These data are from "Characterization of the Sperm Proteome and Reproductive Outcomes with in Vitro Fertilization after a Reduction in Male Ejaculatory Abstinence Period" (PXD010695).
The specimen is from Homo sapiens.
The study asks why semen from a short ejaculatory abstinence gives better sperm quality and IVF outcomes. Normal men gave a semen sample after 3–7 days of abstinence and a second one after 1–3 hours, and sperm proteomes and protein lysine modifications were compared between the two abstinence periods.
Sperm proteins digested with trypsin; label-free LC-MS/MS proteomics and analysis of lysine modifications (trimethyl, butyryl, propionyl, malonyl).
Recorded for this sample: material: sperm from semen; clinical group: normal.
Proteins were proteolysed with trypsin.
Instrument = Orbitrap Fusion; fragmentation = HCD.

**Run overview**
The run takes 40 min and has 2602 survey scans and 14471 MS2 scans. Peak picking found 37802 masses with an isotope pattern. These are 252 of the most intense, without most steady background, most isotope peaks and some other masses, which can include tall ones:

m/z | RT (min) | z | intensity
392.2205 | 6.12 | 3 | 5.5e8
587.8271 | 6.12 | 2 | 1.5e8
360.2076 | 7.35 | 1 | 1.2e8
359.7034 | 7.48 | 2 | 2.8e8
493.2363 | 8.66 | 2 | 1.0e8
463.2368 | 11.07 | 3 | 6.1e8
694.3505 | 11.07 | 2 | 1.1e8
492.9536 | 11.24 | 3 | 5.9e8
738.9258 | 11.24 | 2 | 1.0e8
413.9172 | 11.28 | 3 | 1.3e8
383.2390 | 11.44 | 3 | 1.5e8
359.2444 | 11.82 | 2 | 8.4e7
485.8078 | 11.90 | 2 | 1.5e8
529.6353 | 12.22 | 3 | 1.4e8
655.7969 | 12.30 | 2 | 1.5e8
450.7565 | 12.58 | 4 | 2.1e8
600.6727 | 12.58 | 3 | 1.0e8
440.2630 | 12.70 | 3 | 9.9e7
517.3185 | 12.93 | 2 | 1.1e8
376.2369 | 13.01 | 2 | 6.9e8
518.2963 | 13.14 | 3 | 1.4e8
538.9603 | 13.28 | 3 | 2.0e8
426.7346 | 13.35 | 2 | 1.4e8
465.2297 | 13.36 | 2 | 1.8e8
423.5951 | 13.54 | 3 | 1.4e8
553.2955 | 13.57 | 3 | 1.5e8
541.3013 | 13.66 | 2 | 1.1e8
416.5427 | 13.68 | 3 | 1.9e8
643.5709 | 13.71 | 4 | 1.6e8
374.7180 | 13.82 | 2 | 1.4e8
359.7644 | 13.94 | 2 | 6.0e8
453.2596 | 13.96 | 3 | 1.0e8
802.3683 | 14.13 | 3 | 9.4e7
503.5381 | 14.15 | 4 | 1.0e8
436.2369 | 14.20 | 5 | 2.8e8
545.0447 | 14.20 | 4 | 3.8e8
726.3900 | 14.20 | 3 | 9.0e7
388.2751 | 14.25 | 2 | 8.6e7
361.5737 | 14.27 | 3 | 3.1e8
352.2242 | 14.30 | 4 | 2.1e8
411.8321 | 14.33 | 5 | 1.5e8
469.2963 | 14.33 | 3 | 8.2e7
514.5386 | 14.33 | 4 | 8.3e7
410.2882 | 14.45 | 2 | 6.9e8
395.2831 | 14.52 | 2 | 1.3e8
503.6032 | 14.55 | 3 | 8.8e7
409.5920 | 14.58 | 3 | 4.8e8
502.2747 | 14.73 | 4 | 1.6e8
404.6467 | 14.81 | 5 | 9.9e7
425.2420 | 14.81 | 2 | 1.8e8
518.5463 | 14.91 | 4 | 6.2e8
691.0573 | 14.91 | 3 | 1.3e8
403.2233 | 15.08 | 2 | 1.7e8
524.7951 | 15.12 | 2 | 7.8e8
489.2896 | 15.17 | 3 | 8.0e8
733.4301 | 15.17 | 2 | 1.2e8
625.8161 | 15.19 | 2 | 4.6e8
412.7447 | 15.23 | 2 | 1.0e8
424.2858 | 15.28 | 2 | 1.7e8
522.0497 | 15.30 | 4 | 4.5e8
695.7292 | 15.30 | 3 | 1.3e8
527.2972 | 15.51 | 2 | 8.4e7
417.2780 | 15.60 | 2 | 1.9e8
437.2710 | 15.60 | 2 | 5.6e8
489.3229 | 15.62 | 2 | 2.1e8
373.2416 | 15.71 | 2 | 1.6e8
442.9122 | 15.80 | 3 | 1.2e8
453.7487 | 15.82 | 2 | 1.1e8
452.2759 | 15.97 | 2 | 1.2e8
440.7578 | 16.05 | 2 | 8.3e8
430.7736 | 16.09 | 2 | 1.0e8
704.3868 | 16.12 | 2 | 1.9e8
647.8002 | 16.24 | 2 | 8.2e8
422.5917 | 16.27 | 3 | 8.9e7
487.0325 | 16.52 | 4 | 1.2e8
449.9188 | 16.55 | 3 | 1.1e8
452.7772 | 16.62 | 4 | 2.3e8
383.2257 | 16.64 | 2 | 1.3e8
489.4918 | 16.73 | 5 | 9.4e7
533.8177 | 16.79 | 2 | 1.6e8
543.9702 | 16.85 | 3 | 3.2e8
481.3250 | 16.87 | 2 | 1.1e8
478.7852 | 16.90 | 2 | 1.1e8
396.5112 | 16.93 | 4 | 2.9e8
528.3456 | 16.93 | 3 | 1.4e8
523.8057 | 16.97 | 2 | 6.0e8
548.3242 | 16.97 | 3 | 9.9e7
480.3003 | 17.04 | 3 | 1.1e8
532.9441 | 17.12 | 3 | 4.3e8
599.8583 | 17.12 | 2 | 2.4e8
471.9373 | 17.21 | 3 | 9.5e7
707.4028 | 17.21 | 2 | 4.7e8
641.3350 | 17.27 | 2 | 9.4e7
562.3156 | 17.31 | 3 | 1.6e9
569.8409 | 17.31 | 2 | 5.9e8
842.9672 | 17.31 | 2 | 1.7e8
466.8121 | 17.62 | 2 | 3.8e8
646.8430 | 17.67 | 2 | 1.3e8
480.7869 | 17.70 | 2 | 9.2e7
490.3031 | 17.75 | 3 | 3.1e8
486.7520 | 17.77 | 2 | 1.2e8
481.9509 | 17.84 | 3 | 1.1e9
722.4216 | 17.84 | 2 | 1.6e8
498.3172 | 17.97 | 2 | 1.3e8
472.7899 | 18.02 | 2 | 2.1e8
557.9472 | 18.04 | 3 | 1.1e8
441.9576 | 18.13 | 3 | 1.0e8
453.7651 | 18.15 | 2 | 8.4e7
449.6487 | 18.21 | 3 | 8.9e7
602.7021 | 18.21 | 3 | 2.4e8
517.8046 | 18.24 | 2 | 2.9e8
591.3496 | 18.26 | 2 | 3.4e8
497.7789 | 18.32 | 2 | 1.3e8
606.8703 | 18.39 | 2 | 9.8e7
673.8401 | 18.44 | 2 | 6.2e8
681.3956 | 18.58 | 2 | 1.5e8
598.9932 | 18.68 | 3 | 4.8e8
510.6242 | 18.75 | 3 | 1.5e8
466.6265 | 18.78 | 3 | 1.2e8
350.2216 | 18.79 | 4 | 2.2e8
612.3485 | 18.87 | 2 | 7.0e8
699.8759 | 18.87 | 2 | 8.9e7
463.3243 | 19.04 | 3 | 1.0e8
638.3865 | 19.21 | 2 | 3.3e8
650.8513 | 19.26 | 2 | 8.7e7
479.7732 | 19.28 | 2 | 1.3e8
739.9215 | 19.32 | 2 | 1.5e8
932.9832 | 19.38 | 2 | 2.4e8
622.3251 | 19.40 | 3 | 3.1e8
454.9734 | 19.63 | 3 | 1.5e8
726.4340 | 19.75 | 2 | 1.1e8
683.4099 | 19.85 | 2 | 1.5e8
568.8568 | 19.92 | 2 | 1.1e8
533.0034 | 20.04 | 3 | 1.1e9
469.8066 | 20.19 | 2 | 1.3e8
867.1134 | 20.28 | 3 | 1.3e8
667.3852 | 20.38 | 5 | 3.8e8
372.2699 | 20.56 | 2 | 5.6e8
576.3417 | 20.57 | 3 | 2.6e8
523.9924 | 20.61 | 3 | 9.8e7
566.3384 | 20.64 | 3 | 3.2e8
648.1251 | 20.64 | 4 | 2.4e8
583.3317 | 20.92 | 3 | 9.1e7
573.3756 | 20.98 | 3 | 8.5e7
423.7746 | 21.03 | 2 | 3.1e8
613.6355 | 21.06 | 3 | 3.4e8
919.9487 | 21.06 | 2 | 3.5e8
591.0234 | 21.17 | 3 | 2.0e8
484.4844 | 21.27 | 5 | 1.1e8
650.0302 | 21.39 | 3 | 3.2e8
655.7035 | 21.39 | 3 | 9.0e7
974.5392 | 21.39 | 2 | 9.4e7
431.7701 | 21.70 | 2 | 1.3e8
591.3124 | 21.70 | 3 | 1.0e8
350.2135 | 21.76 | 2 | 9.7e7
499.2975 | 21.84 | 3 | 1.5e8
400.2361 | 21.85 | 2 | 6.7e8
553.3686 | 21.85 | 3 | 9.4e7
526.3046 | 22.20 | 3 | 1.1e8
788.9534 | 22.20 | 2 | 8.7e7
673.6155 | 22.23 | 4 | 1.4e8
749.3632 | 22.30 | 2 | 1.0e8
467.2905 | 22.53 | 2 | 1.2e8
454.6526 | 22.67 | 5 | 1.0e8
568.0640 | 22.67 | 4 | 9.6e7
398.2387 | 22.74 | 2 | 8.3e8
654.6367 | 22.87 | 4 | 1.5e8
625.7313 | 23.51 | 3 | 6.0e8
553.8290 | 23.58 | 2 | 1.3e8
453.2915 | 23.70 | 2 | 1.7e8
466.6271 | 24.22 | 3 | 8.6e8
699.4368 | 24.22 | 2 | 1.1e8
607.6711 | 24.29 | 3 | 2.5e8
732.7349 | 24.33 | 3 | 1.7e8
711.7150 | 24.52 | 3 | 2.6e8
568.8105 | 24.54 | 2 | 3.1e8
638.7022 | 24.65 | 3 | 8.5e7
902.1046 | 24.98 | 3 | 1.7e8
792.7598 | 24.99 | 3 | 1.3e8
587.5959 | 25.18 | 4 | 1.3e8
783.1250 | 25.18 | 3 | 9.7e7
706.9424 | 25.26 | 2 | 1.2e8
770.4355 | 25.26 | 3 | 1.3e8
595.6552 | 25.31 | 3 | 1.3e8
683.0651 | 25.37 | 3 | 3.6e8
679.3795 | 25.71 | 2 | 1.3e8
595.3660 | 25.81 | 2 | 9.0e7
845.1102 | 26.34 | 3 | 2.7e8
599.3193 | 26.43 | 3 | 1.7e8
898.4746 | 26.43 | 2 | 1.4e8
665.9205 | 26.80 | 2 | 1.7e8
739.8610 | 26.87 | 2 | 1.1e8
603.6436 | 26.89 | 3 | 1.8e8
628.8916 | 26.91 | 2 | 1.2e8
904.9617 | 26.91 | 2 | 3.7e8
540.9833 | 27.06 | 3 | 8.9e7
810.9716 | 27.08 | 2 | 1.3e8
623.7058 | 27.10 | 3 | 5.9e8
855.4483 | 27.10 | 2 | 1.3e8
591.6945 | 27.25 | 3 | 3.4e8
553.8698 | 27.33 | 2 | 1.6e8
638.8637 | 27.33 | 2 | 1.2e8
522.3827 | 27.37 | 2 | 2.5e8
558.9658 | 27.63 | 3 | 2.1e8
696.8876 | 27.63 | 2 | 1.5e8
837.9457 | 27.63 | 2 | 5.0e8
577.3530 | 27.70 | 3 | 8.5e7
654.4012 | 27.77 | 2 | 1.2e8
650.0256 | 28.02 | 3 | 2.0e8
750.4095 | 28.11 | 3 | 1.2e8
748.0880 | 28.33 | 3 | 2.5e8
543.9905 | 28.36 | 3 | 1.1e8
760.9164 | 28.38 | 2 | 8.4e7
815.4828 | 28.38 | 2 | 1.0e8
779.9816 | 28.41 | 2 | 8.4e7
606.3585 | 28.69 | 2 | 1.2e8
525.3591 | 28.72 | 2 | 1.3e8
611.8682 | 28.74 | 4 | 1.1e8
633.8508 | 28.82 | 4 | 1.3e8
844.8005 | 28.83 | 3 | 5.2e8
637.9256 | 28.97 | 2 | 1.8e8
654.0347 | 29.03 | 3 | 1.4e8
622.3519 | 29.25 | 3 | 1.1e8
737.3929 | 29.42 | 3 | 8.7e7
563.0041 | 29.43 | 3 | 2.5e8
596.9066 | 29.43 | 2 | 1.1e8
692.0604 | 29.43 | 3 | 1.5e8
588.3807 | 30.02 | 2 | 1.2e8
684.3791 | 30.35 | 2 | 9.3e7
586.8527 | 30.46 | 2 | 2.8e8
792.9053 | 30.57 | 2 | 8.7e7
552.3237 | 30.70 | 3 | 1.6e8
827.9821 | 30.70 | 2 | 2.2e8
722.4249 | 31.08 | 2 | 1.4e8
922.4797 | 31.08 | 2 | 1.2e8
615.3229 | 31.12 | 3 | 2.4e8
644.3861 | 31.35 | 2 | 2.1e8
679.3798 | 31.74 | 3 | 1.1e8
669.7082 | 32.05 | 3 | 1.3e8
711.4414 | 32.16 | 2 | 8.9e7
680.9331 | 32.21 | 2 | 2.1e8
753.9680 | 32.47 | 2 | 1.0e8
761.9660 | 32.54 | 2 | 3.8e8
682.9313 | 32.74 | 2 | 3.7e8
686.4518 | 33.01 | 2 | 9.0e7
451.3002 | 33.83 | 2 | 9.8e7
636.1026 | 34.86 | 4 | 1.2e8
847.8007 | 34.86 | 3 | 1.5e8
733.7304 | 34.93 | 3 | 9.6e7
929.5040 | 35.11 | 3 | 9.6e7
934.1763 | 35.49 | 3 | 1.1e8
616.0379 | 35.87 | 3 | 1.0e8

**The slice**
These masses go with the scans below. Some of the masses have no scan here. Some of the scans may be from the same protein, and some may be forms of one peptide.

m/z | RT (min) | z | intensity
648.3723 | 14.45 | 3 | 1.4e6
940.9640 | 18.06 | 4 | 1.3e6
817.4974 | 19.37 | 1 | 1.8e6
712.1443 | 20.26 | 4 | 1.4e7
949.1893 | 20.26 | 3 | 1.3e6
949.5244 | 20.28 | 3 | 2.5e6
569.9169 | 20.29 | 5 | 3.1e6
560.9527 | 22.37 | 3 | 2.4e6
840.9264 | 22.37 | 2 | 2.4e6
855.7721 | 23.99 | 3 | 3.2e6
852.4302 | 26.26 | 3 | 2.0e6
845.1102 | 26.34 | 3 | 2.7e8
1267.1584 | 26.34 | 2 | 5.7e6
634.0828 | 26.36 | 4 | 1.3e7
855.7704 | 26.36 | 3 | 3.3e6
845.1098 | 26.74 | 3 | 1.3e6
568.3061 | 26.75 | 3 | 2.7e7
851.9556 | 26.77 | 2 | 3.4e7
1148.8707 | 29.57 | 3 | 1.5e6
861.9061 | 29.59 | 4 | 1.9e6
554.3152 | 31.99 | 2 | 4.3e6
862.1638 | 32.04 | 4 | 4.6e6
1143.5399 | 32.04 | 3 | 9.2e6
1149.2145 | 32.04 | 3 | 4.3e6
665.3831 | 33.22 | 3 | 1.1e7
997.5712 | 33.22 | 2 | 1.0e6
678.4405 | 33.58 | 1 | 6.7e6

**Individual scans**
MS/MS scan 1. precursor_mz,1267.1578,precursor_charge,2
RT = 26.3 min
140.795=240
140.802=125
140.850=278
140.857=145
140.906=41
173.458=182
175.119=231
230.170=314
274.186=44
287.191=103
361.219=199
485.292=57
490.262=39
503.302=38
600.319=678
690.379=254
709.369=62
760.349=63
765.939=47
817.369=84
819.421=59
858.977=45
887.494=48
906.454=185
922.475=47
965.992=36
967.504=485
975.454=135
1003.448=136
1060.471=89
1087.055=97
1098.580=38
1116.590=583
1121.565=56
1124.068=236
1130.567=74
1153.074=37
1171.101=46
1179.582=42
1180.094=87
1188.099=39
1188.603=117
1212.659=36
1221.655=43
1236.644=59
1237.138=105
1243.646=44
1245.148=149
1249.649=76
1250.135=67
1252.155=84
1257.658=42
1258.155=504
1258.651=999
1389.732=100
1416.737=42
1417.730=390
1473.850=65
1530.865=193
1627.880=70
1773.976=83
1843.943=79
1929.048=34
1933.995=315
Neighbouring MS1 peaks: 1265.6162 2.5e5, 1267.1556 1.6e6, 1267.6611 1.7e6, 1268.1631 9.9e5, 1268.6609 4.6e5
Ranking:
* [TMT6plex]-GPTDC[Carbamidomethyl]GWGK[TMT6plex]PISESLESVR	99%
Protein: Sperm acrosome membrane-associated protein 1 (SPACA1, Q9HBV2)
Peak identities:
- y(1), 175.119
- y(2), 274.186
- y(3), 361.219
- y(4), 490.262
- y(6), 690.379
- y(7), 819.421
- y(8), 906.454
- y(10), 1116.590
- y(11), 1473.850
- y(12), 1530.865
- y(12)^2+, 765.939
- y(13)^2+, 858.977
- y(14), 1773.976
- y(14)^2+, 887.494
- y(15), 1933.995
- y(15)^2+, 967.504
- y(18)^2+, 1124.068
- b(1), 287.191
- b(3), 485.292
- b(4), 600.319
- b(5), 760.349
- b(6), 817.369
- b(7), 1003.448
- b(8), 1060.471
- b(9), 1417.730
- b(9)^2+, 709.369
- b(11), 1627.880
- b(13), 1843.943
- b(13)^2+, 922.475
- b(14)^2+, 965.992
- b(16)^2+, 1087.055
- b(17)^2+, 1130.567
- b(18)^2+, 1180.094
- y(10)-H2O, 1098.580
- b(17)-H2O^2+, 1121.565
- b(18)-H2O^2+, 1171.101
- a(7), 975.454
- a(9), 1389.732
- precursor-H2O^2+, 1258.155
- precursor-NH3^2+, 1258.651
- tag ion, 230.170

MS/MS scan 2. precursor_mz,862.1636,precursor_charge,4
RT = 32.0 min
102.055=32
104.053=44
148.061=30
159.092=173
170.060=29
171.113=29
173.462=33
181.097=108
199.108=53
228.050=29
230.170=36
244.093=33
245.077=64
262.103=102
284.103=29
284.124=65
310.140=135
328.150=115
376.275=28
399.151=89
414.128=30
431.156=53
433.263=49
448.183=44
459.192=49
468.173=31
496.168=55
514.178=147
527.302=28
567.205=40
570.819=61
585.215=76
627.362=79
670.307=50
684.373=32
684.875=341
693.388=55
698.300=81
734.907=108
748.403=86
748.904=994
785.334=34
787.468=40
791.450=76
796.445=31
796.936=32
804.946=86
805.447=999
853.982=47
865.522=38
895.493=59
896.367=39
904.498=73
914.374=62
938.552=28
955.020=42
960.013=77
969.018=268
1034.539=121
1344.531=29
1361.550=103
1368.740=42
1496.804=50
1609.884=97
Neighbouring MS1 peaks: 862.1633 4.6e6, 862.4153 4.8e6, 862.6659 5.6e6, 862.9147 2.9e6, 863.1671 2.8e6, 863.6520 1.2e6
Ranking:
* [TMT6plex]-YK[TMT6plex]DSTSLDQLPTEM[Oxidation]PGEDDALSEWNE via the M+1 peak	85%
* another sequence or form	15%
Protein: Sperm acrosome membrane-associated protein 1 (SPACA1, Q9HBV2)
Peak identities:
- y(1), 148.061
- y(2), 262.103
- y(3), 448.183
- y(12), 1361.550
- b(3), 865.522
- b(3)^2+, 433.263
- b(5)^2+, 527.302
- b(6)^2+, 570.819
- b(7)^2+, 627.362
- b(8), 1368.740
- b(8)^2+, 684.875
- b(9), 1496.804
- b(9)^2+, 748.904
- b(10), 1609.884
- b(10)^2+, 805.447
- b(12)^2+, 904.498
- b(13)^2+, 969.018
- y(2)-H2O, 244.093
- y(2)-NH3, 245.077
- y(3)-NH3, 431.156
- y(12)-NH3, 1344.531
- b(10)-H2O^2+, 796.445
- b(10)-NH3^2+, 796.936
- b(12)-H2O^2+, 895.493
- b(13)-H2O^2+, 960.013
- internal-PT-CO, 171.113
- internal-PT-H2O, 181.097
- internal-PT, 199.108
- internal-PGE, 284.124
- internal-PTE-H2O, 310.140
- internal-PTE, 328.150
- internal-PGED, 399.151
- internal-PGEDD, 514.178
- internal-PGEDDA, 585.215
- imm E, 102.055
- imm M, 104.053
- imm W, 159.092
- tag ion, 230.170

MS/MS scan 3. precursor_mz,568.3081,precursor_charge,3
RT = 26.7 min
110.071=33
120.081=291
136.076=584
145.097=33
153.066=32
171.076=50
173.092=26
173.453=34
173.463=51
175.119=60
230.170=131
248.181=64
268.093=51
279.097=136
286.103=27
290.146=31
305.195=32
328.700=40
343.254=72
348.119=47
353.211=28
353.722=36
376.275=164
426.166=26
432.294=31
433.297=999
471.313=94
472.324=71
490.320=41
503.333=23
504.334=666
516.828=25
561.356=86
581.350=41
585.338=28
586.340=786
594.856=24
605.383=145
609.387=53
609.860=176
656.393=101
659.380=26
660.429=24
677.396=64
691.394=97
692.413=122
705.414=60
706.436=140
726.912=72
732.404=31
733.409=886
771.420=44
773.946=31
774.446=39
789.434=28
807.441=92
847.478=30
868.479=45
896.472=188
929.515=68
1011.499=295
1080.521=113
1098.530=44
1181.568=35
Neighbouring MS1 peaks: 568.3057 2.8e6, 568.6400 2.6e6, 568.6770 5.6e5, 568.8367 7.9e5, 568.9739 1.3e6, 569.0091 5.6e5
Ranking:
* [TMT6plex]-LQDFYDSTAGK[TMT6plex]	99%
Protein: 5'-deoxynucleotidase HDDC2 (HDDC2, Q7Z4H3)
Peak identities:
- y(1), 376.275
- y(2), 433.297
- y(3), 504.334
- y(4), 605.383
- y(5), 692.413
- y(6), 807.441
- b(1), 343.254
- b(2), 471.313
- b(3), 586.340
- b(4), 733.409
- b(5), 896.472
- b(6), 1011.499
- b(7), 1098.530
- y(6)-H2O, 789.434
- b(7)-H2O, 1080.521
- b(8)-H2O, 1181.568
- a(4), 705.414
- a(5), 868.479
- internal-TA-CO, 145.097
- internal-TA, 173.092
- internal-YD, 279.097
- internal-DFY, 426.166
- imm F, 120.081
- imm Y, 136.076
- tag ion, 230.170

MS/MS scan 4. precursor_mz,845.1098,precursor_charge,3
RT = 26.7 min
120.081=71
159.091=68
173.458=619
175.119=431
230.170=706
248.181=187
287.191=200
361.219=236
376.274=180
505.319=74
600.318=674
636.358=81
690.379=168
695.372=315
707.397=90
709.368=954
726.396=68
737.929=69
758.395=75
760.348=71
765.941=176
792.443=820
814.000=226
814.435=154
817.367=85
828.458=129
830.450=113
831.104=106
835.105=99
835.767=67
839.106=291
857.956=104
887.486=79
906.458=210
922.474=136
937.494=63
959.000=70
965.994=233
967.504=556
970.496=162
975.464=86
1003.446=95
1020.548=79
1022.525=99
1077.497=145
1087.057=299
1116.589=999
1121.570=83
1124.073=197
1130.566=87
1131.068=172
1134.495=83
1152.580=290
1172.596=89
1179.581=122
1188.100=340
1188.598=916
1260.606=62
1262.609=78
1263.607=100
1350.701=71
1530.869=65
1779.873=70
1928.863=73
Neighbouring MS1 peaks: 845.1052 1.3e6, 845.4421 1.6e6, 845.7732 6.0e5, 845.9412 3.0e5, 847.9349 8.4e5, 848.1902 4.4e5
The same neutral mass as scan 1, at another charge and at about the same time. Shared peaks include that scan's y(6), y(8), y(10), y(12), y(12)^2+, y(14)^2+, y(15)^2+ and y(18)^2+.
Ranking:
* [TMT6plex]-GPTDC[Carbamidomethyl]GWGK[TMT6plex]PISESLESVR	99%
Protein: Sperm acrosome membrane-associated protein 1 (SPACA1, Q9HBV2)
Peak identities:
- y(1), 175.119
- y(3), 361.219
- y(6), 690.379
- y(8), 906.458
- y(10), 1116.589
- y(12), 1530.869
- y(12)^2+, 765.941
- y(14)^2+, 887.486
- y(15)^2+, 967.504
- y(18)^2+, 1124.073
- b(1), 287.191
- b(4), 600.318
- b(5), 760.348
- b(6), 817.367
- b(7), 1003.446
- b(9)^2+, 709.368
- b(11)^2+, 814.435
- b(12)^2+, 857.956
- b(13)^2+, 922.474
- b(14)^2+, 965.994
- b(15)^2+, 1022.525
- b(16)^2+, 1087.057
- b(17)^2+, 1130.566
- y(15)-NH3^2+, 959.000
- b(17)-H2O^2+, 1121.570
- precursor-H2O^3+, 839.106
- imm W, 159.091
- tag ion, 230.170
- b(17)^2+ isotope, 1131.068

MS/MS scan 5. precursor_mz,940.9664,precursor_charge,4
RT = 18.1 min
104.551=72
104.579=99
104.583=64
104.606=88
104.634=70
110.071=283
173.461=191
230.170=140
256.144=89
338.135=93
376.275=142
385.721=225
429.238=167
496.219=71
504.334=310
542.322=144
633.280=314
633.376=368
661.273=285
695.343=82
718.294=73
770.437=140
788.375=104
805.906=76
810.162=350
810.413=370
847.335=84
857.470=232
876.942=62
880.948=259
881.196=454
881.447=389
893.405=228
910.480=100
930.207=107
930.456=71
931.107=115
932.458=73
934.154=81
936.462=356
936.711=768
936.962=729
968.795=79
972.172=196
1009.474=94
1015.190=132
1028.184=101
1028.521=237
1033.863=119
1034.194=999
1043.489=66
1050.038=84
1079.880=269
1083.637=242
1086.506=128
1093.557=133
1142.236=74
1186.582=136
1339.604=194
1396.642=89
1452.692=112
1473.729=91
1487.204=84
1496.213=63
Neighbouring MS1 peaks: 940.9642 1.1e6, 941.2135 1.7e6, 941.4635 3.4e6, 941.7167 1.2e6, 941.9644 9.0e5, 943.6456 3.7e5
Ranking: unidentified

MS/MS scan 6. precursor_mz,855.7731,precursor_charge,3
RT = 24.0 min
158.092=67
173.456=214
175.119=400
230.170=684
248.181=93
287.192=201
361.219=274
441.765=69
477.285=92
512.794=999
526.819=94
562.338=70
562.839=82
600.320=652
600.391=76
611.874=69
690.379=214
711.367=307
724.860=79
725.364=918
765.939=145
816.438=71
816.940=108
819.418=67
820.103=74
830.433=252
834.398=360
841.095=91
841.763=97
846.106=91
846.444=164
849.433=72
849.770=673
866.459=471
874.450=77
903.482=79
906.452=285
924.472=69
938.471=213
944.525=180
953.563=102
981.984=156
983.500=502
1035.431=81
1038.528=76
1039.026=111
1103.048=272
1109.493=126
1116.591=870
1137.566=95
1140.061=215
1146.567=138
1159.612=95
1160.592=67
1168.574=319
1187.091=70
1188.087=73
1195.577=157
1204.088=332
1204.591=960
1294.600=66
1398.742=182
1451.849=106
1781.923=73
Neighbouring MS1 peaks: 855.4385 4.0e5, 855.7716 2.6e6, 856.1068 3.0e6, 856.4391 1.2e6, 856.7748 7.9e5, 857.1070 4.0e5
Compared with scan 4, the neutral mass is about 31.99 Da heavier. The peaks in common include that scan's b(1), b(4), y(1), y(3), y(6), y(8), y(10) and y(12)^2+. Moved by the same mass, divided by the ion's charge: that scan's b(9)^2+ to 725.364, b(11)^2+ to 830.433, b(13)^2+ to 938.471, b(14)^2+ to 981.984, b(15)^2+ to 1038.528.
Ranking:
* [TMT6plex]-GPTDC[Carbamidomethyl]GW[Dioxidation]GK[TMT6plex]PISESLESVR	90%
Protein: Sperm acrosome membrane-associated protein 1 (SPACA1, Q9HBV2)
Peak identities:
- y(1), 175.119
- y(3), 361.219
- y(6), 690.379
- y(7), 819.418
- y(8), 906.452
- y(10), 1116.591
- y(12)^2+, 765.939
- y(14)^2+, 903.482
- y(15)^2+, 983.500
- y(18)^2+, 1140.061
- b(1), 287.192
- b(4), 600.320
- b(9)^2+, 725.364
- b(11)^2+, 830.433
- b(13)^2+, 938.471
- b(14)^2+, 981.984
- b(15)^2+, 1038.528
- b(16)^2+, 1103.048
- b(17)^2+, 1146.567
- y(1)-NH3, 158.092
- y(13)-NH3^2+, 866.459
- b(17)-H2O^2+, 1137.566
- b(18)-H2O^2+, 1187.091
- precursor-H2O^3+, 849.770
- tag ion, 230.170
- b(15)^2+ isotope, 1039.026

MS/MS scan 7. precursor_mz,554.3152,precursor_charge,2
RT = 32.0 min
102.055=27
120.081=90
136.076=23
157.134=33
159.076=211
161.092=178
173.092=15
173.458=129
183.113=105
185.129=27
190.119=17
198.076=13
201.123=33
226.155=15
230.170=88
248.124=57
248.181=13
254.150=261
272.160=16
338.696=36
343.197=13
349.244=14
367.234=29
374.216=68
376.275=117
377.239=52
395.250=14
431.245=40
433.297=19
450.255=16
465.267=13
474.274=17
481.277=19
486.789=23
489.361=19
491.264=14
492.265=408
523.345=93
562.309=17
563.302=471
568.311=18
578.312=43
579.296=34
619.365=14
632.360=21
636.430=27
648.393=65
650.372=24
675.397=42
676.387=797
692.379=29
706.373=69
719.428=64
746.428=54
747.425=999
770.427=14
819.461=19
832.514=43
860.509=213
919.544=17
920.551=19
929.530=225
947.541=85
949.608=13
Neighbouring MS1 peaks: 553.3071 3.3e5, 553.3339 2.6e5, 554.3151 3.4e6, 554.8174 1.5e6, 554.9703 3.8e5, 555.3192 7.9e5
Ranking:
* [TMT6plex]-FN[Deamidated]AIALSAA	99%
Protein: Ubiquitin carboxyl-terminal hydrolase isozyme L3 (UCHL3, P15374)
Peak identities:
- y(2), 161.092
- y(3), 248.124
- b(1), 377.239
- b(2), 492.265
- b(3), 563.302
- b(4), 676.387
- b(5), 747.425
- b(6), 860.509
- b(7), 947.541
- y(4)-H2O, 343.197
- b(7)-H2O, 929.530
- a(1), 349.244
- a(4), 648.393
- a(5), 719.428
- a(6), 832.514
- a(7), 919.544
- internal-AI-CO, 157.134
- internal-SA, 159.076
- internal-LS-H2O, 183.113
- internal-AI, 185.129
- internal-LS, 201.123
- internal-ALS-H2O, 254.150
- internal-ALS, 272.160
- imm F, 120.081
- tag ion, 230.170
- a(7) isotope, 920.551

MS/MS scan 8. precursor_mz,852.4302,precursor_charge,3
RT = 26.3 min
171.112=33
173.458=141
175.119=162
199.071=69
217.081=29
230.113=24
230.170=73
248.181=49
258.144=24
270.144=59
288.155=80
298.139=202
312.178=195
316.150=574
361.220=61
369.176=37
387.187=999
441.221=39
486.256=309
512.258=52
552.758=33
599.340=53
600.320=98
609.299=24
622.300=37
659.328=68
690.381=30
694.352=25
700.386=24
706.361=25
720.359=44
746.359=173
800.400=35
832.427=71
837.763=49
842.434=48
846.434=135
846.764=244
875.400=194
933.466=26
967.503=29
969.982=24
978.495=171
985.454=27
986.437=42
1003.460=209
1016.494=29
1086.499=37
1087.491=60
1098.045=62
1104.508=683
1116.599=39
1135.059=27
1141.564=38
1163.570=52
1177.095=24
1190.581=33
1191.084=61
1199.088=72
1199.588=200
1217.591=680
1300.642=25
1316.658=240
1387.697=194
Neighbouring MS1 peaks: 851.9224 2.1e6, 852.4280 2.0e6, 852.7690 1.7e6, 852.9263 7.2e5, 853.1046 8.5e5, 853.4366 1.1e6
Ranking:
* [TMT6plex]-GPTDC[Carbamidomethyl]GWGK[TMT6plex]PISESLESVR plus a sodium ion in place of a proton (+21.982 Da), site not determined	40%
* another sequence or form	60%
Protein: Sperm acrosome membrane-associated protein 1 (SPACA1, Q9HBV2), if the peptide is right
Peak identities:
- y(1), 175.119
- y(3), 361.220
- y(6), 690.381
- y(10), 1116.599
- y(15)^2+, 967.503
- y(18)^2+, 1135.059
- b(4), 622.300
- b(9)^2+, 720.359
- b(13)^2+, 933.466
- b(16)^2+, 1098.045
- b(17)^2+, 1141.564
- precursor-H2O^3+, 846.434
- precursor-NH3^3+, 846.764
- tag ion, 230.170

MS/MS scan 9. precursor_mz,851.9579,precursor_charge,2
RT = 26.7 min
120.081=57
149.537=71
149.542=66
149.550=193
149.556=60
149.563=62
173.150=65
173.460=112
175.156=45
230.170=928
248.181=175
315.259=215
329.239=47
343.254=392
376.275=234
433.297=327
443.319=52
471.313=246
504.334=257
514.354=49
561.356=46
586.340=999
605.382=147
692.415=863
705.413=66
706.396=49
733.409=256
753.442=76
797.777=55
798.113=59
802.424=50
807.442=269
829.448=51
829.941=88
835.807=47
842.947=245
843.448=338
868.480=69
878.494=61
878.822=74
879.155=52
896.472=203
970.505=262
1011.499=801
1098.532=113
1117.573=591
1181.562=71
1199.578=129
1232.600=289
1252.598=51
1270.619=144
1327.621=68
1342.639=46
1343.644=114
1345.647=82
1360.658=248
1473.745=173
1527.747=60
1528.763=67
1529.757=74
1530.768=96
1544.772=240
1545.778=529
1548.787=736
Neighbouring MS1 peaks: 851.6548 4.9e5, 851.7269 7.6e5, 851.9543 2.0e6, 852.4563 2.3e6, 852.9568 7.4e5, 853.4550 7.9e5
Same neutral mass as scan 3, at another charge and at about the same time. Shared peaks include that scan's b(6), b(7), y(1), y(2), y(3), y(4), y(5) and y(6).
Ranking:
* [TMT6plex]-LQDFYDSTAGK[TMT6plex]	99%
Protein: 5'-deoxynucleotidase HDDC2 (HDDC2, Q7Z4H3)
Peak identities:
- y(1), 376.275
- y(2), 433.297
- y(3), 504.334
- y(4), 605.382
- y(5), 692.415
- y(6), 807.442
- y(7), 970.505
- y(8), 1117.573
- y(9), 1232.600
- y(10), 1360.658
- b(1), 343.254
- b(2), 471.313
- b(3), 586.340
- b(4), 733.409
- b(5), 896.472
- b(6), 1011.499
- b(7), 1098.532
- b(8), 1199.578
- b(9), 1270.619
- y(10)-H2O, 1342.639
- y(10)-NH3, 1343.644
- b(8)-H2O, 1181.562
- b(9)-H2O, 1252.598
- a(1), 315.259
- a(2), 443.319
- a(4), 705.413
- a(5), 868.480
- precursor-H2O^2+, 842.947
- precursor-NH3^2+, 843.448
- imm F, 120.081
- tag ion, 230.170

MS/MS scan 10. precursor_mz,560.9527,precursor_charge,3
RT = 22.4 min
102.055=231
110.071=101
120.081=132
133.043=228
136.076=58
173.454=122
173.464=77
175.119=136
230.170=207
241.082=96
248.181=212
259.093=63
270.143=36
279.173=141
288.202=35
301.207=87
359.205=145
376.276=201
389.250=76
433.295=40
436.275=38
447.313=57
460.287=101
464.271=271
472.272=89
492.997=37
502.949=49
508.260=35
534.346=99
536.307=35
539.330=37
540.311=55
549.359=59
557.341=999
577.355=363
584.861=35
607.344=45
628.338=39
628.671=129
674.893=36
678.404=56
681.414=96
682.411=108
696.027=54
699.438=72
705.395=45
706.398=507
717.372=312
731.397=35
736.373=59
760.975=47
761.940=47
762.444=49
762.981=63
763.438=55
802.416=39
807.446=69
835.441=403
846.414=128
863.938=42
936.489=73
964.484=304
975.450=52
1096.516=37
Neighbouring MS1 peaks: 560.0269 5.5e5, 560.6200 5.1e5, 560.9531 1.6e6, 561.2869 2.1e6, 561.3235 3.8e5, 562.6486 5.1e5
Ranking:
* [TMT6plex]-AYLEEEC[Carbamidomethyl]PATLR	99%
Protein: Zinc-alpha-2-glycoprotein (AZGP1, P25311)
Peak identities:
- y(1), 175.119
- y(2), 288.202
- y(3), 389.250
- y(4), 460.287
- y(5), 557.341
- y(5)^2+, 279.173
- y(6), 717.372
- y(7), 846.414
- y(8), 975.450
- b(1), 301.207
- b(2), 464.271
- b(3), 577.355
- b(4), 706.398
- b(5), 835.441
- b(6), 964.484
- y(5)-H2O, 539.330
- y(5)-NH3, 540.311
- a(2), 436.275
- a(3), 549.359
- a(4), 678.404
- a(5), 807.446
- a(6), 936.489
- internal-EE-H2O, 241.082
- internal-EE, 259.093
- internal-PAT, 270.143
- imm E, 102.055
- imm C(cam), 133.043
- imm Y, 136.076
- tag ion, 230.170

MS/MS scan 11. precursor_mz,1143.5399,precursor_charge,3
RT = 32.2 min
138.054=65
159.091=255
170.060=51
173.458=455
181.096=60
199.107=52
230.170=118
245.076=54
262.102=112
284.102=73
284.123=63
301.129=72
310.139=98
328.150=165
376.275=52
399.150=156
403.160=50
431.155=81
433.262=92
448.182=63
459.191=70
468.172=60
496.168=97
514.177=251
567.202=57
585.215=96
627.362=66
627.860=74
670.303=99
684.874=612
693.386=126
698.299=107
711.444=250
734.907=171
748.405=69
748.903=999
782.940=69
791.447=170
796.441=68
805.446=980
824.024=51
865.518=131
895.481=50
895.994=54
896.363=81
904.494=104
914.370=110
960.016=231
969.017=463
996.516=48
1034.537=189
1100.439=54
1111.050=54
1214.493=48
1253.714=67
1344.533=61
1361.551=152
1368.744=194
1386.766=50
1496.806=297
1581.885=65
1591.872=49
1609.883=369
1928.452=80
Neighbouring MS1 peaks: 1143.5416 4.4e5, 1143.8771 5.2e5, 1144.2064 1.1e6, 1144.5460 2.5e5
Ranking:
* [TMT6plex]-YK[TMT6plex]DSTSLDQLPTEMPGEDDALSEWNE	90%
Protein: Sperm acrosome membrane-associated protein 1 (SPACA1, Q9HBV2)
Peak identities:
- y(2), 262.102
- y(3), 448.182
- y(12), 1361.551
- b(3), 865.518
- b(3)^2+, 433.262
- b(7), 1253.714
- b(7)^2+, 627.362
- b(8), 1368.744
- b(8)^2+, 684.874
- b(9), 1496.806
- b(9)^2+, 748.903
- b(10), 1609.883
- b(10)^2+, 805.446
- b(12)^2+, 904.494
- b(13)^2+, 969.017
- b(14)^2+, 1034.537
- y(2)-NH3, 245.076
- y(3)-NH3, 431.155
- y(12)-NH3, 1344.533
- b(10)-H2O, 1591.872
- b(10)-H2O^2+, 796.441
- b(13)-H2O^2+, 960.016
- a(10), 1581.885
- internal-PT-H2O, 181.096
- internal-PT, 199.107
- internal-PGE, 284.123
- internal-WN, 301.129
- internal-PTE-H2O, 310.139
- internal-PTE, 328.150
- internal-PGED, 399.150
- internal-SEW, 403.160
- internal-PTEM, 459.191
- internal-PGEDD, 514.177
- internal-PGEDDA, 585.215
- imm W, 159.091
- tag ion, 230.170
- b(7)^2+ isotope, 627.860

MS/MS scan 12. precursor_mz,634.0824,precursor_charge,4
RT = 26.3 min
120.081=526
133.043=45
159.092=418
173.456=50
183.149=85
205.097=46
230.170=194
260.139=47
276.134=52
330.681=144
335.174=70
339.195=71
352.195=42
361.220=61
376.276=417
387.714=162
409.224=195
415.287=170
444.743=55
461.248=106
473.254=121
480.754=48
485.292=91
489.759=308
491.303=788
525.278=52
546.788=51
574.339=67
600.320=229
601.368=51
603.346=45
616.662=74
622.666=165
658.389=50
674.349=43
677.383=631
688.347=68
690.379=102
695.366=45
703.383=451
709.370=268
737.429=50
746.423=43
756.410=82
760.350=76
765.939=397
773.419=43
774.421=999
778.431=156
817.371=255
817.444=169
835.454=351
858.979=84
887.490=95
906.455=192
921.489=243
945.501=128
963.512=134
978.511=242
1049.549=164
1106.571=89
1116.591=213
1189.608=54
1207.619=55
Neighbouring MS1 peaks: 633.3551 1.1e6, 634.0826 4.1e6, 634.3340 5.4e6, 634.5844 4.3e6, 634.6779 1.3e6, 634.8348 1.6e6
The same neutral mass as scan 1, in a different charge state and at about the same time. Shared peaks include scan 1's b(9)^2+, y(3), y(6), y(8), y(10), y(12)^2+, y(13)^2+ and y(14)^2+.
Ranking:
* [TMT6plex]-GPTDC[Carbamidomethyl]GWGK[TMT6plex]PISESLESVR	99%
Protein: Sperm acrosome membrane-associated protein 1 (SPACA1, Q9HBV2)
Peak identities:
- y(3), 361.220
- y(5), 603.346
- y(6), 690.379
- y(8), 906.455
- y(10), 1116.591
- y(11)^2+, 737.429
- y(12)^2+, 765.939
- y(13)^2+, 858.979
- y(14)^2+, 887.490
- b(3), 485.292
- b(4), 600.320
- b(5), 760.350
- b(6), 817.371
- b(9)^2+, 709.370
- internal-WGK[TMT6plex], 601.368
- internal-GWGK[TMT6plex], 658.389
- imm C(cam), 133.043
- imm W, 159.092
- tag ion, 230.170

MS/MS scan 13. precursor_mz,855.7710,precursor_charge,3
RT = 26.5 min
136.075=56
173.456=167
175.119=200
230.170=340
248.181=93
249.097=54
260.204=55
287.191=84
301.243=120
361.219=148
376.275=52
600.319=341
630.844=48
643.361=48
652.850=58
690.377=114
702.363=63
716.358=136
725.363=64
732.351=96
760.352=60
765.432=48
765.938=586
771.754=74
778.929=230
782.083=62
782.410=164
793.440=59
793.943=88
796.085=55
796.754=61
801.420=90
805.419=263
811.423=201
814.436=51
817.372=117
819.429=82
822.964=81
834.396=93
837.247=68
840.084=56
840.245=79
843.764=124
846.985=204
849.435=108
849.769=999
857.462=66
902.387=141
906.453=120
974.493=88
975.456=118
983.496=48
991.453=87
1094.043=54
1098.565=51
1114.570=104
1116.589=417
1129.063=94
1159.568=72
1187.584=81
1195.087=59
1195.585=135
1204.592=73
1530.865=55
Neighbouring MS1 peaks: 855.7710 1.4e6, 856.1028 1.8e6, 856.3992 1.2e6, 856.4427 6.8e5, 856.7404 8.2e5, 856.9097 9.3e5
The same precursor as scan 6, but 2 min later. Shared peaks include that scan's y(1), y(3), y(6), y(7), y(8), y(10), y(12)^2+ and y(15)^2+.
Ranking:
* [TMT6plex]-GPTDC[Carbamidomethyl]GW[Dioxidation]GK[TMT6plex]PISESLESVR	90%
Protein: Sperm acrosome membrane-associated protein 1 (SPACA1, Q9HBV2)
Peak identities:
- y(1), 175.119
- y(3), 361.219
- y(6), 690.377
- y(7), 819.429
- y(8), 906.453
- y(10), 1116.589
- y(12), 1530.865
- y(12)^2+, 765.938
- y(15)^2+, 983.496
- b(1), 287.191
- b(4), 600.319
- b(5), 760.352
- b(6), 817.372
- b(9)^2+, 725.363
- y(15)-H2O^2+, 974.493
- b(9)-H2O^2+, 716.358
- b(16)-H2O^2+, 1094.043
- b(18)-NH3^2+, 1187.584
- a(5), 732.351
- precursor-H2O^3+, 849.769
- tag ion, 230.170

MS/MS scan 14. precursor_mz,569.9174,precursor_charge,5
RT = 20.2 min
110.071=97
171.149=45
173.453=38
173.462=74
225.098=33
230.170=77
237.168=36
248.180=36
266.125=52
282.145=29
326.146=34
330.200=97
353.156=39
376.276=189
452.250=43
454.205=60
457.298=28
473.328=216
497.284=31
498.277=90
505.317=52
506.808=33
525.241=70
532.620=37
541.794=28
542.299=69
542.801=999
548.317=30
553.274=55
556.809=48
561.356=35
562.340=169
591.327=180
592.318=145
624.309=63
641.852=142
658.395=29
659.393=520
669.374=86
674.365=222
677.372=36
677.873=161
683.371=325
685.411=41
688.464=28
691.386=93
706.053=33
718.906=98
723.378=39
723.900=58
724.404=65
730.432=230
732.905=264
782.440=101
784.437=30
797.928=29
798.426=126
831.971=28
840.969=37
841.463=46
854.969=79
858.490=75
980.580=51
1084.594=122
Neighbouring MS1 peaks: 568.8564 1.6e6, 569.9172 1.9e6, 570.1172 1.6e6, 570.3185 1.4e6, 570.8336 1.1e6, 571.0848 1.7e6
Ranking:
* [TMT6plex]-NILDRQDPPSVVVTSHQAPGEK[TMT6plex]	99%
Protein: Zinc-alpha-2-glycoprotein (AZGP1, P25311)
Peak identities:
- y(1), 376.276
- y(2), 505.317
- y(3), 562.340
- y(4), 659.393
- y(4)^2+, 330.200
- y(5), 730.432
- y(6), 858.490
- y(7)^2+, 498.277
- y(8)^2+, 541.794
- y(9)^2+, 592.318
- y(10)^2+, 641.852
- y(11)^2+, 691.386
- y(13)^2+, 784.437
- b(2), 457.298
- b(4), 685.411
- b(7), 1084.594
- b(7)^2+, 542.801
- b(8)^2+, 591.327
- b(10)^2+, 683.371
- b(11)^2+, 732.905
- b(12)^2+, 782.440
- b(13)^2+, 831.971
- b(17)^3+, 706.053
- y(6)-NH3, 841.463
- b(10)-H2O^2+, 674.365
- b(11)-H2O^2+, 723.900
- internal-SH, 225.098
- internal-HQ, 266.125
- internal-PPS, 282.145
- internal-TSH, 326.146
- internal-SHQ, 353.156
- internal-TSHQ, 454.205
- imm H, 110.071
- tag ion, 230.170
- b(11)-H2O^2+ isotope, 724.404

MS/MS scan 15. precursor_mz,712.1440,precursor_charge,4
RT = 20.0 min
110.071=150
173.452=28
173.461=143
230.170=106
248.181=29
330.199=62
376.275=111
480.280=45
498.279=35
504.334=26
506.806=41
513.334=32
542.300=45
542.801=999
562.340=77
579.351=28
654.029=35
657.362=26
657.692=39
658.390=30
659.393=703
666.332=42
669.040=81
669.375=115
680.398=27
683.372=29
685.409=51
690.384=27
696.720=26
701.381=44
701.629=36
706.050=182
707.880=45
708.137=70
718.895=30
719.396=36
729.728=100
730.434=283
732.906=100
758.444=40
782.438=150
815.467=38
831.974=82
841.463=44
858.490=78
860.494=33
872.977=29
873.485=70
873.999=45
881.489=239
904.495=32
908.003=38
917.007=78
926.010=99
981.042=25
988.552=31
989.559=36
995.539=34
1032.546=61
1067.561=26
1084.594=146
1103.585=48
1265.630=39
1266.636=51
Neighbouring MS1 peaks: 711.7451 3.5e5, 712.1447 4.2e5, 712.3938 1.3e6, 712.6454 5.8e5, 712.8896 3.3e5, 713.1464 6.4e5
The same neutral mass as scan 14, in a different charge state and at about the same time. Recurring here: scan 14's b(17)^3+, y(1), y(3), y(4), y(4)^2+, y(5), y(6) and y(7)^2+.
Ranking:
* [TMT6plex]-NILDRQDPPSVVVTSHQAPGEK[TMT6plex]	99%
Protein: Zinc-alpha-2-glycoprotein (AZGP1, P25311)
Peak identities:
- y(1), 376.275
- y(3), 562.340
- y(4), 659.393
- y(4)^2+, 330.199
- y(5), 730.434
- y(6), 858.490
- y(7), 995.539
- y(7)^2+, 498.279
- y(15)^2+, 881.489
- b(4), 685.409
- b(7), 1084.594
- b(7)^2+, 542.801
- b(10)^2+, 683.372
- b(11)^2+, 732.906
- b(12)^2+, 782.438
- b(13)^2+, 831.974
- b(15)^2+, 926.010
- b(17)^3+, 706.050
- b(18)^3+, 729.728
- y(6)-NH3, 841.463
- y(15)-NH3^2+, 872.977
- b(7)-NH3, 1067.561
- b(14)-H2O^2+, 873.485
- b(15)-H2O^2+, 917.007
- internal-PPSVV, 480.280
- internal-PPSVVV, 579.351
- imm H, 110.071
- tag ion, 230.170

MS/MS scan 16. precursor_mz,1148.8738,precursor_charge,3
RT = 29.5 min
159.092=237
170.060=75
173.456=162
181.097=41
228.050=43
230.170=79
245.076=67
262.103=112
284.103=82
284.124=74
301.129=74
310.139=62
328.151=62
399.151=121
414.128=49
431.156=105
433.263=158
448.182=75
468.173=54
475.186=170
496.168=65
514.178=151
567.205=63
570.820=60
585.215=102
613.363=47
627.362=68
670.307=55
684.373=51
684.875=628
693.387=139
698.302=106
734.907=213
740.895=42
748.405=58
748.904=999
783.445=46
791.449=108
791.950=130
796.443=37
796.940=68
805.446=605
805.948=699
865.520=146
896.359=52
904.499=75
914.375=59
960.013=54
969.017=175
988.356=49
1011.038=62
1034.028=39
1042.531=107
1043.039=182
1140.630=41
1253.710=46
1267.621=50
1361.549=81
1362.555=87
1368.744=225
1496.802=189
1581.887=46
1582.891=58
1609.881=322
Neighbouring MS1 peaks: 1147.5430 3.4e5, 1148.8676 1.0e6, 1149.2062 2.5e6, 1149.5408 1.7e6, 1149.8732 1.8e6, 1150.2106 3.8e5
Against scan 11, the neutral mass is about 16.00 Da heavier. Recurring here: that scan's b(9)^2+, b(10), b(10)^2+, b(12)^2+, b(13)^2+, y(2), y(3) and y(12). Moved by the same mass, divided by the ion's charge: scan 11's b(14)^2+ to 1042.531.
Ranking:
* [TMT6plex]-YK[TMT6plex]DSTSLDQLPTEM[Oxidation]PGEDDALSEWNE	90%
Protein: Sperm acrosome membrane-associated protein 1 (SPACA1, Q9HBV2)
Peak identities:
- y(2), 262.103
- y(3), 448.182
- y(12), 1361.549
- b(3), 865.520
- b(3)^2+, 433.263
- b(6), 1140.630
- b(6)^2+, 570.820
- b(7), 1253.710
- b(7)^2+, 627.362
- b(8), 1368.744
- b(8)^2+, 684.875
- b(9), 1496.802
- b(9)^2+, 748.904
- b(10), 1609.881
- b(10)^2+, 805.446
- b(12)^2+, 904.499
- b(13)^2+, 969.017
- b(14)^2+, 1042.531
- y(2)-NH3, 245.076
- y(3)-NH3, 431.156
- b(10)-H2O^2+, 796.443
- b(13)-H2O^2+, 960.013
- b(14)-NH3^2+, 1034.028
- a(10), 1581.887
- internal-PGE, 284.124
- internal-WN, 301.129
- internal-PTE-H2O, 310.139
- internal-PTE, 328.151
- internal-PGED, 399.151
- internal-PTEM[Oxidation], 475.186
- internal-PGEDD, 514.178
- internal-PGEDDA, 585.215
- imm W, 159.092
- tag ion, 230.170
- b(10)-H2O^2+ isotope, 796.940
- b(10)^2+ isotope, 805.948
- b(14)^2+ isotope, 1043.039
- y(12) isotope, 1362.555
- a(10) isotope, 1582.891

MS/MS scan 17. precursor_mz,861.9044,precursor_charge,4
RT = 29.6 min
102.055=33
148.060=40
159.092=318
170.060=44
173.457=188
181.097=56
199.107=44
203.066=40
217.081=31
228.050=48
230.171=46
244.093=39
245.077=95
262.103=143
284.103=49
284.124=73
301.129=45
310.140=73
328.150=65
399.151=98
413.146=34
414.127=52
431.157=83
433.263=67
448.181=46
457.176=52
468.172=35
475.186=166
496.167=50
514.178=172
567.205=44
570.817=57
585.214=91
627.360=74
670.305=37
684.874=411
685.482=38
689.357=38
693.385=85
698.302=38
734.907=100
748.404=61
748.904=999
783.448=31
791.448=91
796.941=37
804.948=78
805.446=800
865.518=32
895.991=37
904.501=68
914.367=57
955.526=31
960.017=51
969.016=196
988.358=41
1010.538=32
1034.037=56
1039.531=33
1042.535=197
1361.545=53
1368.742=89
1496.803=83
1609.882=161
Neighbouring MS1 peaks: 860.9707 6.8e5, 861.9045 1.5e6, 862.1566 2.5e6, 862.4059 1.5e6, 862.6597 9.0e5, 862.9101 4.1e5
Same neutral mass as scan 16, in a different charge state and at about the same time. The peaks in common include that scan's b(10), b(10)^2+, b(12)^2+, b(13)^2+, b(14)^2+, y(2), y(3) and y(12).
Ranking:
* [TMT6plex]-YK[TMT6plex]DSTSLDQLPTEM[Oxidation]PGEDDALSEWNE	90%
Protein: Sperm acrosome membrane-associated protein 1 (SPACA1, Q9HBV2)
Peak identities:
- y(1), 148.060
- y(2), 262.103
- y(3), 448.181
- y(12), 1361.545
- b(3), 865.518
- b(3)^2+, 433.263
- b(6)^2+, 570.817
- b(7)^2+, 627.360
- b(8), 1368.742
- b(8)^2+, 684.874
- b(9), 1496.803
- b(9)^2+, 748.904
- b(10), 1609.882
- b(10)^2+, 805.446
- b(12)^2+, 904.501
- b(13)^2+, 969.016
- b(14)^2+, 1042.535
- y(2)-H2O, 244.093
- y(2)-NH3, 245.077
- y(3)-NH3, 431.157
- b(13)-H2O^2+, 960.017
- internal-PT-H2O, 181.097
- internal-PT, 199.107
- internal-DS, 203.066
- internal-SE, 217.081
- internal-PGE, 284.124
- internal-WN, 301.129
- internal-PTE-H2O, 310.140
- internal-PTE, 328.150
- internal-PGED, 399.151
- internal-PTEM[Oxidation], 475.186
- internal-PGEDD, 514.178
- internal-PGEDDA, 585.214
- imm E, 102.055
- imm W, 159.092
- tag ion, 230.171

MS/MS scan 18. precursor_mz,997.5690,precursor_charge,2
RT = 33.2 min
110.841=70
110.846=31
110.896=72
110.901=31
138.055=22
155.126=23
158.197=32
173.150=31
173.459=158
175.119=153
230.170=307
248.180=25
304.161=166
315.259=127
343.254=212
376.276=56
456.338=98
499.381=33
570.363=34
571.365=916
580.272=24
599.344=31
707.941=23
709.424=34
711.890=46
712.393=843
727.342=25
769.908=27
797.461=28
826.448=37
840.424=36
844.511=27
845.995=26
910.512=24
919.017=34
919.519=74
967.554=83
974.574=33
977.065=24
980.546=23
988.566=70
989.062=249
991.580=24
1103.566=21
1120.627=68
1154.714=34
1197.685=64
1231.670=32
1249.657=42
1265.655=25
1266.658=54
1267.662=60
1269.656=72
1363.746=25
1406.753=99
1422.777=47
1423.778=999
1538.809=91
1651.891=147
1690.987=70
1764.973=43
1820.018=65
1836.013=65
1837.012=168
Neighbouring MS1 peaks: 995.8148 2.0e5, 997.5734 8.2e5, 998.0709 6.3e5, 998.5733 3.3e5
Ranking:
* [TMT6plex]-ILDPEK[TMT6plex]LFFEER	99%
Protein: N-acetylglucosamine-6-phosphate deacetylase (AMDHD2, Q9Y303)
Peak identities:
- y(1), 175.119
- y(2), 304.161
- y(4), 580.272
- y(5), 727.342
- y(6), 840.424
- y(7), 1197.685
- y(7)^2+, 599.344
- y(9), 1423.778
- y(9)^2+, 712.393
- y(10), 1538.809
- y(10)^2+, 769.908
- y(11), 1651.891
- y(11)^2+, 826.448
- b(1), 343.254
- b(2), 456.338
- b(3), 571.365
- b(5), 797.461
- b(6), 1154.714
- b(8)^2+, 707.941
- b(10), 1690.987
- b(10)^2+, 845.995
- b(11), 1820.018
- b(11)^2+, 910.512
- y(9)-NH3, 1406.753
- a(1), 315.259
- precursor-H2O^2+, 988.566
- precursor-NH3^2+, 989.062
- internal-PEK[TMT6plex]LF, 844.511
- internal-PEK[TMT6plex]LFF, 991.580
- tag ion, 230.170

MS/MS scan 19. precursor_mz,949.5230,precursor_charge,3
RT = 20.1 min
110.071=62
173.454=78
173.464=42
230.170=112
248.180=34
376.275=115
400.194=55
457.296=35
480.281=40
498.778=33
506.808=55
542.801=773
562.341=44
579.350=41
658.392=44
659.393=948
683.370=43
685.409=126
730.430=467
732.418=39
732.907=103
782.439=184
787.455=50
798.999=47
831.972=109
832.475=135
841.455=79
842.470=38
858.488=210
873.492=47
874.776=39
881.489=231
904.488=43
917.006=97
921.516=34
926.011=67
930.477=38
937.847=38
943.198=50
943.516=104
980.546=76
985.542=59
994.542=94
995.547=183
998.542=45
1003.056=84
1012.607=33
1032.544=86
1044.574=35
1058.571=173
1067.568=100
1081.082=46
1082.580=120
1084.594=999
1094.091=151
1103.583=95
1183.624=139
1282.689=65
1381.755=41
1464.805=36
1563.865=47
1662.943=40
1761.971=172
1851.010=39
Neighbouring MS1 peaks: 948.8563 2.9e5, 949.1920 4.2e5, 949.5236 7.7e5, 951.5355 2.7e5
Ranking:
* [TMT6plex]-NILDRQDPPSVVVTSHQAPGEK[TMT6plex] via the M+1 peak	99%
Protein: Zinc-alpha-2-glycoprotein (AZGP1, P25311)
Peak identities:
- y(1), 376.275
- y(3), 562.341
- y(4), 659.393
- y(5), 730.430
- y(6), 858.488
- y(7), 995.547
- y(8), 1082.580
- y(9), 1183.624
- y(10), 1282.689
- y(11), 1381.755
- y(15), 1761.971
- y(15)^2+, 881.489
- y(18)^2+, 1081.082
- b(2), 457.296
- b(4), 685.409
- b(7), 1084.594
- b(7)^2+, 542.801
- b(10)^2+, 683.370
- b(11), 1464.805
- b(11)^2+, 732.907
- b(12), 1563.865
- b(12)^2+, 782.439
- b(13), 1662.943
- b(13)^2+, 831.972
- b(15), 1851.010
- b(15)^2+, 926.011
- b(16)^2+, 994.542
- b(17)^2+, 1058.571
- b(18)^2+, 1094.091
- y(6)-NH3, 841.455
- b(7)-NH3, 1067.568
- b(14)-H2O^2+, 873.492
- b(15)-H2O^2+, 917.006
- b(16)-H2O^2+, 985.542
- precursor-NH3^3+, 943.516
- internal-DRQ, 400.194
- internal-PPSVV, 480.281
- internal-PPSVVV, 579.350
- imm H, 110.071
- tag ion, 230.170
- b(13)^2+ isotope, 832.475

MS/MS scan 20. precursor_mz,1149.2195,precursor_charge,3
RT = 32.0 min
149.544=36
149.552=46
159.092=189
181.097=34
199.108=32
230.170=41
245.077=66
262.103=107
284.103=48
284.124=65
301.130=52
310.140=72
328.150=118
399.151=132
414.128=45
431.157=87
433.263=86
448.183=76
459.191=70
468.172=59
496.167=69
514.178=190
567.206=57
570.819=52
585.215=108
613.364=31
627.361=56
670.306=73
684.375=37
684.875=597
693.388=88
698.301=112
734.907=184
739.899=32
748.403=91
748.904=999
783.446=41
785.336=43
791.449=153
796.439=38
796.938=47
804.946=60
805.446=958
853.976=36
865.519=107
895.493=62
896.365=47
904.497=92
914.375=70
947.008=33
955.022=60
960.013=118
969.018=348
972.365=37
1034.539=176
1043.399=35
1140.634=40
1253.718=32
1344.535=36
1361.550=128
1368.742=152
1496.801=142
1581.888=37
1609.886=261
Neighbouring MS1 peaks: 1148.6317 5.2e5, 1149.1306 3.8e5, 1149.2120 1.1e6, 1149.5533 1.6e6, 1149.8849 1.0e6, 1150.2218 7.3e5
Ranking:
* [TMT6plex]-YK[TMT6plex]DSTSLDQLPTEM[Oxidation]PGEDDALSEWNE via the M+1 peak	90%
Protein: Sperm acrosome membrane-associated protein 1 (SPACA1, Q9HBV2)
Peak identities:
- y(2), 262.103
- y(3), 448.183
- y(12), 1361.550
- b(3), 865.519
- b(3)^2+, 433.263
- b(6), 1140.634
- b(6)^2+, 570.819
- b(7), 1253.718
- b(7)^2+, 627.361
- b(8), 1368.742
- b(8)^2+, 684.875
- b(9), 1496.801
- b(9)^2+, 748.904
- b(10), 1609.886
- b(10)^2+, 805.446
- b(11)^2+, 853.976
- b(12)^2+, 904.497
- b(13)^2+, 969.018
- y(2)-NH3, 245.077
- y(3)-NH3, 431.157
- y(12)-NH3, 1344.535
- b(9)-H2O^2+, 739.899
- b(10)-H2O^2+, 796.439
- b(10)-NH3^2+, 796.938
- b(12)-H2O^2+, 895.493
- b(13)-H2O^2+, 960.013
- a(10), 1581.888
- internal-PT-H2O, 181.097
- internal-PT, 199.108
- internal-PGE, 284.124
- internal-WN, 301.130
- internal-PTE-H2O, 310.140
- internal-PTE, 328.150
- internal-PGED, 399.151
- internal-PGEDD, 514.178
- internal-PGEDDA, 585.215
- imm W, 159.092
- tag ion, 230.170

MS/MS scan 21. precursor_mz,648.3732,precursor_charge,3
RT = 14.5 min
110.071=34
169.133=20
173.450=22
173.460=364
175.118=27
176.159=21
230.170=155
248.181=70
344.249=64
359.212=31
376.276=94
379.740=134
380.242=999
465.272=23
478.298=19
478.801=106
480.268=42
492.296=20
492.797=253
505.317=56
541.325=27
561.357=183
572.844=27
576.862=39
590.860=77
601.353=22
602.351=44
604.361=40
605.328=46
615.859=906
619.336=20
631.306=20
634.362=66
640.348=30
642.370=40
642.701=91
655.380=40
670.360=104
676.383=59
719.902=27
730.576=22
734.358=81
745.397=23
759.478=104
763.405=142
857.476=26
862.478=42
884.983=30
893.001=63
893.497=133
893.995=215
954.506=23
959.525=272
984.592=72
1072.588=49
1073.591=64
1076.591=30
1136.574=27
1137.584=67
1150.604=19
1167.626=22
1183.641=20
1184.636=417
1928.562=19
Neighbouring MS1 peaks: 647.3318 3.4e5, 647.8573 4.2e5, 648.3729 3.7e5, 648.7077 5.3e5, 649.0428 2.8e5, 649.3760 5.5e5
Ranking:
* [TMT6plex]-GK[TMT6plex]DPQPVEEEK[TMT6plex]	99%
Protein: Small integral membrane protein 12 (SMIM12, Q96EX1)
Peak identities:
- y(1), 376.276
- y(2), 505.317
- y(3), 634.362
- y(4), 763.405
- y(5), 862.478
- y(6), 959.525
- y(6)^2+, 480.268
- y(8), 1184.636
- b(3), 759.478
- b(3)^2+, 380.242
- b(5), 984.592
- b(5)^2+, 492.797
- b(6)^2+, 541.325
- b(7)^2+, 590.860
- b(8)^2+, 655.380
- b(9)^2+, 719.902
- y(4)-H2O, 745.397
- precursor-H2O^3+, 642.370
- precursor-NH3^3+, 642.701
- tag ion, 230.170

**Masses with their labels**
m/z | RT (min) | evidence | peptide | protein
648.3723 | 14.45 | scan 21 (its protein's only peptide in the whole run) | [TMT6plex]-GK[TMT6plex]DPQPVEEEK[TMT6plex] | SMIM12 (rests on one peptide)
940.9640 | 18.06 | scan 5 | unassigned | -
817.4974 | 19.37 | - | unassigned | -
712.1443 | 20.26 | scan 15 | [TMT6plex]-NILDRQDPPSVVVTSHQAPGEK[TMT6plex] | AZGP1
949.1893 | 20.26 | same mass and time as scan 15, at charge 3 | [TMT6plex]-NILDRQDPPSVVVTSHQAPGEK[TMT6plex] | AZGP1
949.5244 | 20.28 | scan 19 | [TMT6plex]-NILDRQDPPSVVVTSHQAPGEK[TMT6plex] via the M+1 peak | AZGP1
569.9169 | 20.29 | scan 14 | [TMT6plex]-NILDRQDPPSVVVTSHQAPGEK[TMT6plex] | AZGP1
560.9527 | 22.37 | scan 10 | [TMT6plex]-AYLEEEC[Carbamidomethyl]PATLR | AZGP1
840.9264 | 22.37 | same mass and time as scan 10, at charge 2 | [TMT6plex]-AYLEEEC[Carbamidomethyl]PATLR | AZGP1
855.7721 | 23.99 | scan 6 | [TMT6plex]-GPTDC[Carbamidomethyl]GW[Dioxidation]GK[TMT6plex]PISESLESVR | SPACA1
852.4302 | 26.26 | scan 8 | [TMT6plex]-GPTDC[Carbamidomethyl]GWGK[TMT6plex]PISESLESVR with a sodium ion in place of a proton (+21.982 Da) (unlocalised) (only a guess) | SPACA1, if the peptide is right
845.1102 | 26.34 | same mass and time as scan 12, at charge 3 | [TMT6plex]-GPTDC[Carbamidomethyl]GWGK[TMT6plex]PISESLESVR | SPACA1
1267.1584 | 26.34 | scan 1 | [TMT6plex]-GPTDC[Carbamidomethyl]GWGK[TMT6plex]PISESLESVR | SPACA1
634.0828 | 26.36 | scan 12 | [TMT6plex]-GPTDC[Carbamidomethyl]GWGK[TMT6plex]PISESLESVR | SPACA1
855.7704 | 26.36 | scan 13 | [TMT6plex]-GPTDC[Carbamidomethyl]GW[Dioxidation]GK[TMT6plex]PISESLESVR | SPACA1
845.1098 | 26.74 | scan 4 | [TMT6plex]-GPTDC[Carbamidomethyl]GWGK[TMT6plex]PISESLESVR | SPACA1
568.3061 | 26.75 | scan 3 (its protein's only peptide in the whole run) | [TMT6plex]-LQDFYDSTAGK[TMT6plex] | HDDC2 (rests on one peptide)
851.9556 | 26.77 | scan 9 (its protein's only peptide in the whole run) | [TMT6plex]-LQDFYDSTAGK[TMT6plex] | HDDC2 (rests on one peptide)
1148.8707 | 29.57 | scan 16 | [TMT6plex]-YK[TMT6plex]DSTSLDQLPTEM[Oxidation]PGEDDALSEWNE | SPACA1
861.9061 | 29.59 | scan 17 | [TMT6plex]-YK[TMT6plex]DSTSLDQLPTEM[Oxidation]PGEDDALSEWNE | SPACA1
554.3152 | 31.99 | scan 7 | [TMT6plex]-FN[Deamidated]AIALSAA | UCHL3
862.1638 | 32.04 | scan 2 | [TMT6plex]-YK[TMT6plex]DSTSLDQLPTEM[Oxidation]PGEDDALSEWNE via the M+1 peak | SPACA1
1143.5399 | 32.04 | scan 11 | [TMT6plex]-YK[TMT6plex]DSTSLDQLPTEMPGEDDALSEWNE | SPACA1
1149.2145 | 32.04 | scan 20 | [TMT6plex]-YK[TMT6plex]DSTSLDQLPTEM[Oxidation]PGEDDALSEWNE via the M+1 peak | SPACA1
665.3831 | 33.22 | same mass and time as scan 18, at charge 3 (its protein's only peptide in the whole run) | [TMT6plex]-ILDPEK[TMT6plex]LFFEER | AMDHD2 (rests on one peptide)
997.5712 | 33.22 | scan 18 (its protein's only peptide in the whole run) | [TMT6plex]-ILDPEK[TMT6plex]LFFEER | AMDHD2 (rests on one peptide)
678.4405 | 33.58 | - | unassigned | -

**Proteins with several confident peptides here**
- Scans 1, 2, 4, 6, 11, 12, 13, 16, 17 and 20: 2 peptides of Sperm acrosome membrane-associated protein 1 (SPACA1, Q9HBV2). These scans cover residues 117-135 and 269-294 of its 294 residues. Scan 8 may belong here too.
- Scans 10, 14, 15 and 19: 2 peptides of Zinc-alpha-2-glycoprotein (AZGP1, P25311). These scans cover residues 180-191 and 199-220 of its 298 residues.